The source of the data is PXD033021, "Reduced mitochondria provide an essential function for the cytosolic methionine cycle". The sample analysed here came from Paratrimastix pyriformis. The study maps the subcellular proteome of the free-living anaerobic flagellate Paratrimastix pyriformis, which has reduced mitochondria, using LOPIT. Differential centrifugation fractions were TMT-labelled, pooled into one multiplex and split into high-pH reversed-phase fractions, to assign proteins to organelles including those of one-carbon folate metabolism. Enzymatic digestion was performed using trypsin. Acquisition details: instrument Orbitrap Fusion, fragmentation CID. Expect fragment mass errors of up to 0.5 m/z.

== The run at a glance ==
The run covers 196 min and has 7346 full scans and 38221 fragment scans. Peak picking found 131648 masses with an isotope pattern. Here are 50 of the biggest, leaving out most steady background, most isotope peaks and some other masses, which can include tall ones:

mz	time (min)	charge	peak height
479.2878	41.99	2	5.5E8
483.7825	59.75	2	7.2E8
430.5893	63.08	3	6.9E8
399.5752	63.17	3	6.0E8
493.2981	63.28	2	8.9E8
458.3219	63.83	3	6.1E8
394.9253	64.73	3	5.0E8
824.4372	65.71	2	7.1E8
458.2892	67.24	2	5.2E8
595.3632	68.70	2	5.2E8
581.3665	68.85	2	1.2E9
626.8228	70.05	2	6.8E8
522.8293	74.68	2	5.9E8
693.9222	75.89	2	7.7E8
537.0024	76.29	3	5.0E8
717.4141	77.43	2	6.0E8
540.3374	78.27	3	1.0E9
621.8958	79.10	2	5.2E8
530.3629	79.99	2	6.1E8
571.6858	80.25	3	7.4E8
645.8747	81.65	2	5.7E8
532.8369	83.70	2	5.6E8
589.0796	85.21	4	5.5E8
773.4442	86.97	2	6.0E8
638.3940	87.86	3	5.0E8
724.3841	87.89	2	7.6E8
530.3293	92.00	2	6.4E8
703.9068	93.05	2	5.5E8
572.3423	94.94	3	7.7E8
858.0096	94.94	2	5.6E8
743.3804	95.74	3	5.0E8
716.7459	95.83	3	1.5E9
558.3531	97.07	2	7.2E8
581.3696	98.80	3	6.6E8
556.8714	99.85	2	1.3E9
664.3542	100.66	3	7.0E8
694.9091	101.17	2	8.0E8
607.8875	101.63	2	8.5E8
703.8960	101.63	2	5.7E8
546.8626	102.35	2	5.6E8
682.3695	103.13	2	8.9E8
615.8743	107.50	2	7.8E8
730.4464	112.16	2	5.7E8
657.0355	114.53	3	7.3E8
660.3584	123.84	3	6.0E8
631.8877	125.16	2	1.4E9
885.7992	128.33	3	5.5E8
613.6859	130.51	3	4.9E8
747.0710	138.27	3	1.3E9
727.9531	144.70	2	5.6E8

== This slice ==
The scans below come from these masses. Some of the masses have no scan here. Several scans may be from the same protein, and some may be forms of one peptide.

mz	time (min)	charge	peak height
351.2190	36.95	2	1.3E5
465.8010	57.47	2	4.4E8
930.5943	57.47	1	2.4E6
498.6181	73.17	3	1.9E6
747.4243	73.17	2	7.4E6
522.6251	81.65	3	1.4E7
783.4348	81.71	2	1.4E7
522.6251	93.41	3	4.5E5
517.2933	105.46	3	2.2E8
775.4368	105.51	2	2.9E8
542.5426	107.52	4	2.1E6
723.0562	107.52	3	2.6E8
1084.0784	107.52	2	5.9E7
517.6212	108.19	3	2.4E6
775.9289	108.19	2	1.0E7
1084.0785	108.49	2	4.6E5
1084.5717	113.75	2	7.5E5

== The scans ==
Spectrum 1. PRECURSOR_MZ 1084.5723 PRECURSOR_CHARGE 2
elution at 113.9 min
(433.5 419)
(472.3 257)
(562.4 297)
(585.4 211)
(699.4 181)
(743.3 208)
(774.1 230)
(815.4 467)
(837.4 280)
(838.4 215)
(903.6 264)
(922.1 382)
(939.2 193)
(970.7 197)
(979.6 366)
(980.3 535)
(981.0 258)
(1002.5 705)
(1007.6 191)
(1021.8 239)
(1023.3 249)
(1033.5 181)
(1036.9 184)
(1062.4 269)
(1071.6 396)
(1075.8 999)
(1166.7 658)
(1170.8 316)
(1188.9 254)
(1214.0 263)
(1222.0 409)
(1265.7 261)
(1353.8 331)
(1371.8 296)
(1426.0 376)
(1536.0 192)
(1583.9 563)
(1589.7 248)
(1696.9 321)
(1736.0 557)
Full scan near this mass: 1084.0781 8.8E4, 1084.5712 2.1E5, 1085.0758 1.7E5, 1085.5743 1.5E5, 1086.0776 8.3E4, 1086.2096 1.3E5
Best candidate: (+229.16)-EILGTC(+57.02)VSVGC(+57.02)TVEGK(+229.16) isolated at M+1
ID confidence: fairly confident
Source protein: 60S ribosomal protein L12-A (PAPYR_9600, A0ABQ8UAS1)
Ions assigned:
ion	m/z
y(2)	433.5
b(2)	472.3
y(3)	562.4
b(3)	585.4
b(5)	743.3
b(6)	903.6
y(7)	979.6
b(7)	1002.5
b(8)-18	1071.6
b(9)-18	1170.8
b(9)	1188.9

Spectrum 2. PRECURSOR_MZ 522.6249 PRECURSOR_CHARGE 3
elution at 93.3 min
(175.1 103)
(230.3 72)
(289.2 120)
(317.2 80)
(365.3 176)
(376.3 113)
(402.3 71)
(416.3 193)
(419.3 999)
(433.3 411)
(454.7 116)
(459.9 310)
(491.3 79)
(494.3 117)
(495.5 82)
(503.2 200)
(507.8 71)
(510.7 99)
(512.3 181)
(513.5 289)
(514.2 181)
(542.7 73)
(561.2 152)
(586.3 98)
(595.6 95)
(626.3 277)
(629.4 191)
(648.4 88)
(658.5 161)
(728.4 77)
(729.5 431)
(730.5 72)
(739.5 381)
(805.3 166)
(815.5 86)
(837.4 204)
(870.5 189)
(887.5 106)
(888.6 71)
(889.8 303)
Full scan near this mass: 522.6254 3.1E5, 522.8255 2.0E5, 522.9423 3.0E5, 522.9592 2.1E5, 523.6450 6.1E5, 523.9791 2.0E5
Best candidate: (+229.16)-DM(+15.99)LAEISQGK(+229.16)
ID confidence: fairly confident
Source protein: 60S ribosomal protein L12-A (PAPYR_9600, A0ABQ8UAS1)
Ions assigned:
ion	m/z
a(1)	317.2
y(1)	376.3
y(2)-17	416.3
y(2)	433.3
b(6)(2+)	459.9
b(7)-18(2+)	494.3
b(7)(2+)	503.2
y(3)	561.2
b(9)(2+)	595.6
y(4)	648.4
b(5)	805.3

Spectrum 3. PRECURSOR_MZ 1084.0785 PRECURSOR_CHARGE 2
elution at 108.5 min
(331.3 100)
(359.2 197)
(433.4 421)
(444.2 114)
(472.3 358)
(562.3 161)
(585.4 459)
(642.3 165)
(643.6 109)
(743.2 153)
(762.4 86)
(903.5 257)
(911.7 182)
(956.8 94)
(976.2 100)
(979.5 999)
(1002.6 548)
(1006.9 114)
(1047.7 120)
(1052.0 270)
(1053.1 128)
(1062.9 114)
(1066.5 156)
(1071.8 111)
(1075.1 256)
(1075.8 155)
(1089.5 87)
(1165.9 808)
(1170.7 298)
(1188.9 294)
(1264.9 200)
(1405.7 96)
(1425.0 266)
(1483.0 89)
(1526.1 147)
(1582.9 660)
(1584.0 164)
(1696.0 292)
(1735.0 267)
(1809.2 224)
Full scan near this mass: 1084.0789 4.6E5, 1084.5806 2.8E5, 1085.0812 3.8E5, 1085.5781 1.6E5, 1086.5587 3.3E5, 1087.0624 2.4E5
Best candidate: (+229.16)-EILGTC(+57.02)VSVGC(+57.02)TVEGK(+229.16)
ID confidence: confident
Source protein: 60S ribosomal protein L12-A (PAPYR_9600, A0ABQ8UAS1)
Ions assigned:
ion	m/z
a(1)	331.3
b(1)	359.2
y(2)	433.4
a(2)	444.2
b(2)	472.3
y(3)	562.3
b(3)	585.4
b(4)	642.3
y(4)-18	643.6
y(5)	762.4
b(6)	903.5
y(7)	979.5
b(7)	1002.6
b(8)-18	1071.8
parent-18(2+)	1075.1
b(8)	1089.5
y(9)	1165.9
b(9)-18	1170.7
b(9)	1188.9
y(10)	1264.9
b(11)	1405.7
y(11)	1425.0
y(13)	1582.9
y(13) M+1	1584.0
y(14)	1696.0
b(14)	1735.0
y(15)	1809.2

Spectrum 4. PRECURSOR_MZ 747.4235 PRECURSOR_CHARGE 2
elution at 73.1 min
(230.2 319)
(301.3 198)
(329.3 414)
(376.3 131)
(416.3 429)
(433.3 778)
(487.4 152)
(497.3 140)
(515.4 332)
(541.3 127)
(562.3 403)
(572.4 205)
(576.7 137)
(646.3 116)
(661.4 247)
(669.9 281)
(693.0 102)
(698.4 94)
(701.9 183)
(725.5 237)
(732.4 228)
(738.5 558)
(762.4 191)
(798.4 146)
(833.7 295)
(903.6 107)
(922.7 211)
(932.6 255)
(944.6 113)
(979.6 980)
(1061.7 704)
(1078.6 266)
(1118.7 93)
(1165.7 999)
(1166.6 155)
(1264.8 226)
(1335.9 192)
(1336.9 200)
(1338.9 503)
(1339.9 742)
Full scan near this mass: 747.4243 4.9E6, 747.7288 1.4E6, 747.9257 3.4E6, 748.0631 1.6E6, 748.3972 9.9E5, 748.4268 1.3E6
Relative to scan 3, the neutral mass is about 673.31 Da lighter. Recurring here: scan 3's y(2), y(3), y(5), y(7) and y(9). Shifted by that mass: scan 3's b(7) to 329.3 (b(1) here), b(8) to 416.3 (b(2) here), b(9) to 515.4 (b(3) here), b(11) to 732.4 (b(5) here), b(14) to 1061.7 (b(8) here).
Best candidate: (+229.16)-VSVGC(+57.02)TVEGK(+229.16)
ID confidence: confident
Source protein: 60S ribosomal protein L12-A (PAPYR_9600, A0ABQ8UAS1)
Ions assigned:
ion	m/z
a(1)	301.3
b(1)	329.3
y(1)	376.3
b(2)	416.3
y(2)	433.3
a(3)	487.4
b(3)-18	497.3
b(3)	515.4
y(3)	562.3
b(4)	572.4
y(4)	661.4
b(5)	732.4
parent-18(2+)	738.5
y(5)	762.4
y(6)	922.7
b(7)	932.6
y(7)	979.6
b(8)	1061.7
y(8)	1078.6
b(9)	1118.7
y(9)	1165.7
y(9) M+1	1166.6

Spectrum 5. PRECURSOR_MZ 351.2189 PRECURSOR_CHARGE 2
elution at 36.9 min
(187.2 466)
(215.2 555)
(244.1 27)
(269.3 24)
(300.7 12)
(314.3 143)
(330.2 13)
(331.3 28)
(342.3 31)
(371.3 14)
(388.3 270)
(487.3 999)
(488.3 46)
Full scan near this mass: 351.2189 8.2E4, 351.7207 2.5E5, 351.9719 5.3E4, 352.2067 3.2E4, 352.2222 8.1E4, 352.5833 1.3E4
Best candidate: TLVGGVR
ID confidence: confident
Source protein: 60S ribosomal protein L12-A (PAPYR_9600, A0ABQ8UAS1)
Ions assigned:
ion	m/z
a(2)	187.2
b(2)	215.2
y(5)(2+)	244.1
b(3)	314.3
y(3)	331.3
parent-18(2+)	342.3
y(4)	388.3
y(5)	487.3
y(5) M+1	488.3

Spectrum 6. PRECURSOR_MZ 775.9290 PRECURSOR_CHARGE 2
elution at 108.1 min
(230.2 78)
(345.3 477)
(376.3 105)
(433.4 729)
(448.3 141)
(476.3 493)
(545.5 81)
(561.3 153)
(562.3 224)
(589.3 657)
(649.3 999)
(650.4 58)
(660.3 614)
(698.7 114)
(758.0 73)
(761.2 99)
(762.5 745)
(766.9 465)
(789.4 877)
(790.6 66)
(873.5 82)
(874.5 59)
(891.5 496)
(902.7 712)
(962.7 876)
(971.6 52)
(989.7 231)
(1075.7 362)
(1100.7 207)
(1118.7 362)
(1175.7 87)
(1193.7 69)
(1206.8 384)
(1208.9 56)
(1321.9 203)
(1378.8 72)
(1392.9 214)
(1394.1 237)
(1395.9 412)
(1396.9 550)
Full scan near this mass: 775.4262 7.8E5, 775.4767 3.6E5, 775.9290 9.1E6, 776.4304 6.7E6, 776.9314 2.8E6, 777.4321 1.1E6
Best candidate: (+229.16)-DMLAEISQ(+0.98)GK(+229.16)
ID confidence: confident
Source protein: 60S ribosomal protein L12-A (PAPYR_9600, A0ABQ8UAS1)
Ions assigned:
ion	m/z
b(1)	345.3
y(1)	376.3
y(2)	433.4
a(2)	448.3
b(2)	476.3
y(3)-17	545.5
a(3)	561.3
y(3)	562.3
b(3)	589.3
y(4)	649.3
y(4) M+1	650.4
b(4)	660.3
y(5)	762.5
parent-18(2+)	766.9
b(5)	789.4
y(6)-18	873.5
y(6)	891.5
b(6)	902.7
y(7)	962.7
b(7)-18	971.6
b(7)	989.7
y(8)	1075.7
b(8)-18	1100.7
b(8)	1118.7
b(9)	1175.7
y(9)	1206.8

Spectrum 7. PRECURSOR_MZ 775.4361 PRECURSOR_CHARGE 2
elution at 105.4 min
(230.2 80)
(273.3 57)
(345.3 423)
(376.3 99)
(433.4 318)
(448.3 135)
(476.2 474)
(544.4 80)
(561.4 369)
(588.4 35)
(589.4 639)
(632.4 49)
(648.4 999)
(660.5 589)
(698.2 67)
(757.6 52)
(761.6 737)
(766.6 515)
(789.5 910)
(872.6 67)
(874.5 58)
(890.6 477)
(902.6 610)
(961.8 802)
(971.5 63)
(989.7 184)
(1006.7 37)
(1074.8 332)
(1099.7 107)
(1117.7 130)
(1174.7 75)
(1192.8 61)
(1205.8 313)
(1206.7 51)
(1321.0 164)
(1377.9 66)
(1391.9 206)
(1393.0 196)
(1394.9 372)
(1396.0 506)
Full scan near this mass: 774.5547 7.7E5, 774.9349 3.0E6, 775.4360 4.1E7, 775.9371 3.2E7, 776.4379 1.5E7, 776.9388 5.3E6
Relative to scan 6, this peptide measures about 0.99 Da lighter. Shared peaks include that scan's b(2), b(3), b(4), b(5), b(6), b(7), y(1) and y(2).
Best candidate: (+229.16)-DMLAEISQGK(+229.16)
ID confidence: confident
Source protein: 60S ribosomal protein L12-A (PAPYR_9600, A0ABQ8UAS1)
Ions assigned:
ion	m/z
b(1)	345.3
y(1)	376.3
y(2)	433.4
a(2)	448.3
b(2)	476.2
y(3)-17	544.4
y(3) or a(3)	561.4
b(3)	589.4
a(4)	632.4
y(4)	648.4
b(4)	660.5
y(5)	761.6
parent-18(2+)	766.6
b(5)	789.5
y(6)-18	872.6
a(6)	874.5
y(6)	890.6
b(6)	902.6
y(7)	961.8
b(7)-18	971.5
b(7)	989.7
y(8)	1074.8
b(8)-18	1099.7
b(8)	1117.7
b(9)	1174.7
y(9)	1205.8
y(9) M+1	1206.7

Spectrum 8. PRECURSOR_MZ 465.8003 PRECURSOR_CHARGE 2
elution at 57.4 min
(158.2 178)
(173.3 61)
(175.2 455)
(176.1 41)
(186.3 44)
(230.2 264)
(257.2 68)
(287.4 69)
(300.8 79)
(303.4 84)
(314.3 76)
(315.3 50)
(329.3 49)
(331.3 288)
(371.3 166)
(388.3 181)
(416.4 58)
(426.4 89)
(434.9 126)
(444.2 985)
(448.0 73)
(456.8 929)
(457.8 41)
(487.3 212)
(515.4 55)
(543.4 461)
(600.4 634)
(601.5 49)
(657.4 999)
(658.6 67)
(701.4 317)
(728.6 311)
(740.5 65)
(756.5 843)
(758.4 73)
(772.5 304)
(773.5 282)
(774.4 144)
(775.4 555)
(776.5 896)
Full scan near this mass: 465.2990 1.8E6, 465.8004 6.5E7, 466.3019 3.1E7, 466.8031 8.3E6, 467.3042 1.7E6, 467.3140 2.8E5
Against scan 5, this peptide measures about 229.16 Da heavier. The peaks in common include scan 5's y(4) and y(5). Shifted by that mass: scan 5's b(2) to 444.2, b(3) to 543.4.
Best candidate: (+229.16)-TLVGGVR
ID confidence: confident
Source protein: 60S ribosomal protein L12-A (PAPYR_9600, A0ABQ8UAS1)
Ions assigned:
ion	m/z
y(1)-17	158.2
y(1)	175.2
y(2)-17	257.2
y(6)(2+)	300.8
a(1)	303.4
y(3)-17	314.3
b(1) or y(3)	331.3
y(4)-17	371.3
y(4)	388.3
a(2)	416.4
b(2)-18	426.4
b(2)	444.2
parent-18(2+)	456.8
y(5)	487.3
a(3)	515.4
b(3)	543.4
y(6)	600.4
y(6) M+1	601.5
b(5)	657.4
b(6)	756.5

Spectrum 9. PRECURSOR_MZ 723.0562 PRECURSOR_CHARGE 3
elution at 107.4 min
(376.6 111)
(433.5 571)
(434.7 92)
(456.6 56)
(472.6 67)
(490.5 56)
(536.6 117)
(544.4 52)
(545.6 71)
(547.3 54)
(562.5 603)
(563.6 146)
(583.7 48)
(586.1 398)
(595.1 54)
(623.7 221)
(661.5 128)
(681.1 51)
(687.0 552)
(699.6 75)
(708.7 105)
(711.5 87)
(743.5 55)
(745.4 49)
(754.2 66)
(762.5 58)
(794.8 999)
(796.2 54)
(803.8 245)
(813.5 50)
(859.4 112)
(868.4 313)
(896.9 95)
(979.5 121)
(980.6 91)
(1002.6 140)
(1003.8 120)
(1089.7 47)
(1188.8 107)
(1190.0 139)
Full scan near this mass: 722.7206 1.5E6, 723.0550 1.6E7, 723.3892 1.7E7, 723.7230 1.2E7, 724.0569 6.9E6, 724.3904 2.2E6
The same neutral mass as scan 3, at another charge. Shared peaks include that scan's b(2), b(7), b(8), b(9), y(2), y(3), y(5) and y(7).
Best candidate: (+229.16)-EILGTC(+57.02)VSVGC(+57.02)TVEGK(+229.16)
ID confidence: confident
Source protein: 60S ribosomal protein L12-A (PAPYR_9600, A0ABQ8UAS1)
Ions assigned:
ion	m/z
y(1)	376.6
y(2)	433.5
y(2) M+1	434.7
b(2)	472.6
y(7)(2+)	490.5
b(8)-18(2+)	536.6
y(3)-18	544.4
y(3)	562.5
y(3) M+1	563.6
y(9)(2+)	583.7
b(9)-18(2+)	586.1
b(9)(2+)	595.1
b(10)(2+)	623.7
y(4)	661.5
b(5)	743.5
b(12)(2+)	754.2
y(5)	762.5
b(13)-18(2+)	794.8
b(13)(2+)	803.8
b(14)-18(2+)	859.4
b(14)(2+)	868.4
b(15)(2+) or y(15)-17(2+)	896.9
y(7)	979.5
y(7) M+1	980.6
b(7)	1002.6
b(8)	1089.7
b(9)	1188.8

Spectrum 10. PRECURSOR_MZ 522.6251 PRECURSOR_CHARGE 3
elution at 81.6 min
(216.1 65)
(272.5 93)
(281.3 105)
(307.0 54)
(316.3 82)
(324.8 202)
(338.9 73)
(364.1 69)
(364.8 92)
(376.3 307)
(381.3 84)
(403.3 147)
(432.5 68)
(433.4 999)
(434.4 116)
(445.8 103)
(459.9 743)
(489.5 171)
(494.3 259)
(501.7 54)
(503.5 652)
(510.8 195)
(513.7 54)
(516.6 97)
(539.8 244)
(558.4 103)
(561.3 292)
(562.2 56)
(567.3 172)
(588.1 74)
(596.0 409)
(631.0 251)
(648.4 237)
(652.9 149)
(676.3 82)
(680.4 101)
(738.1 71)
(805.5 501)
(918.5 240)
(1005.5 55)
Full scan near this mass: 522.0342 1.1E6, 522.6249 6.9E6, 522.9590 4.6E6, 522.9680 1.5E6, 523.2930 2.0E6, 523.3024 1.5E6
Same precursor as scan 2, but 12 min earlier. Shared peaks include scan 2's b(5), b(6)(2+), b(7)(2+), b(9)(2+), y(1), y(2), y(3) and y(4).
Best candidate: (+229.16)-DM(+15.99)LAEISQGK(+229.16)
ID confidence: confident
Source protein: 60S ribosomal protein L12-A (PAPYR_9600, A0ABQ8UAS1)
Ions assigned:
ion	m/z
y(3)(2+)	281.3
y(4)(2+)	324.8
b(4)(2+)	338.9
y(1)	376.3
y(5)(2+)	381.3
b(5)(2+)	403.3
y(2)	433.4
y(2) M+1	434.4
y(6)(2+)	445.8
b(6)(2+)	459.9
b(7)-18(2+)	494.3
b(7)(2+)	503.5
b(8)-18(2+)	558.4
y(3)	561.3
y(3) M+1	562.2
b(8)(2+)	567.3
b(9)(2+)	596.0
y(4)	648.4
b(4)	676.3
b(5)	805.5
b(6)	918.5
b(7)	1005.5

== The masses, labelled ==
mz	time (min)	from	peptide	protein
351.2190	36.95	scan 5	TLVGGVR	60S ribosomal protein L12-A (A0ABQ8UAS1)
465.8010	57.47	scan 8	(+229.16)-TLVGGVR	60S ribosomal protein L12-A (A0ABQ8UAS1)
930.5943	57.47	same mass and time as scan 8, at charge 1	(+229.16)-TLVGGVR	60S ribosomal protein L12-A (A0ABQ8UAS1)
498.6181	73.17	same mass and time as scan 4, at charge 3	(+229.16)-VSVGC(+57.02)TVEGK(+229.16)	60S ribosomal protein L12-A (A0ABQ8UAS1)
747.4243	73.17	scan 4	(+229.16)-VSVGC(+57.02)TVEGK(+229.16)	60S ribosomal protein L12-A (A0ABQ8UAS1)
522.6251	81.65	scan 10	(+229.16)-DM(+15.99)LAEISQGK(+229.16)	60S ribosomal protein L12-A (A0ABQ8UAS1)
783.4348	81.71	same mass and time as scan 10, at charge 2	(+229.16)-DM(+15.99)LAEISQGK(+229.16)	60S ribosomal protein L12-A (A0ABQ8UAS1)
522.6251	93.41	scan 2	(+229.16)-DM(+15.99)LAEISQGK(+229.16)	60S ribosomal protein L12-A (A0ABQ8UAS1)
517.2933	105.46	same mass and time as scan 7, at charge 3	(+229.16)-DMLAEISQGK(+229.16)	60S ribosomal protein L12-A (A0ABQ8UAS1)
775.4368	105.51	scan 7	(+229.16)-DMLAEISQGK(+229.16)	60S ribosomal protein L12-A (A0ABQ8UAS1)
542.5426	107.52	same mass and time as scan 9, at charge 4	(+229.16)-EILGTC(+57.02)VSVGC(+57.02)TVEGK(+229.16)	60S ribosomal protein L12-A (A0ABQ8UAS1)
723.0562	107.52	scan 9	(+229.16)-EILGTC(+57.02)VSVGC(+57.02)TVEGK(+229.16)	60S ribosomal protein L12-A (A0ABQ8UAS1)
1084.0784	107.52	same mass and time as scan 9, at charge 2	(+229.16)-EILGTC(+57.02)VSVGC(+57.02)TVEGK(+229.16)	60S ribosomal protein L12-A (A0ABQ8UAS1)
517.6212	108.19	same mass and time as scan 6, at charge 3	(+229.16)-DMLAEISQ(+0.98)GK(+229.16)	60S ribosomal protein L12-A (A0ABQ8UAS1)
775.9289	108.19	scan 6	(+229.16)-DMLAEISQ(+0.98)GK(+229.16)	60S ribosomal protein L12-A (A0ABQ8UAS1)
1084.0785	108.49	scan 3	(+229.16)-EILGTC(+57.02)VSVGC(+57.02)TVEGK(+229.16)	60S ribosomal protein L12-A (A0ABQ8UAS1)
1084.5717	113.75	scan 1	(+229.16)-EILGTC(+57.02)VSVGC(+57.02)TVEGK(+229.16) isolated at M+1	60S ribosomal protein L12-A (A0ABQ8UAS1)

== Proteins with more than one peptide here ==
- Scans 1, 2, 3, 4, 5, 6, 7, 8, 9 and 10: 4 peptides of 60S ribosomal protein L12-A (PAPYR_9600, A0ABQ8UAS1). These scans cover residues 124-146 and 150-159 of its 165 residues.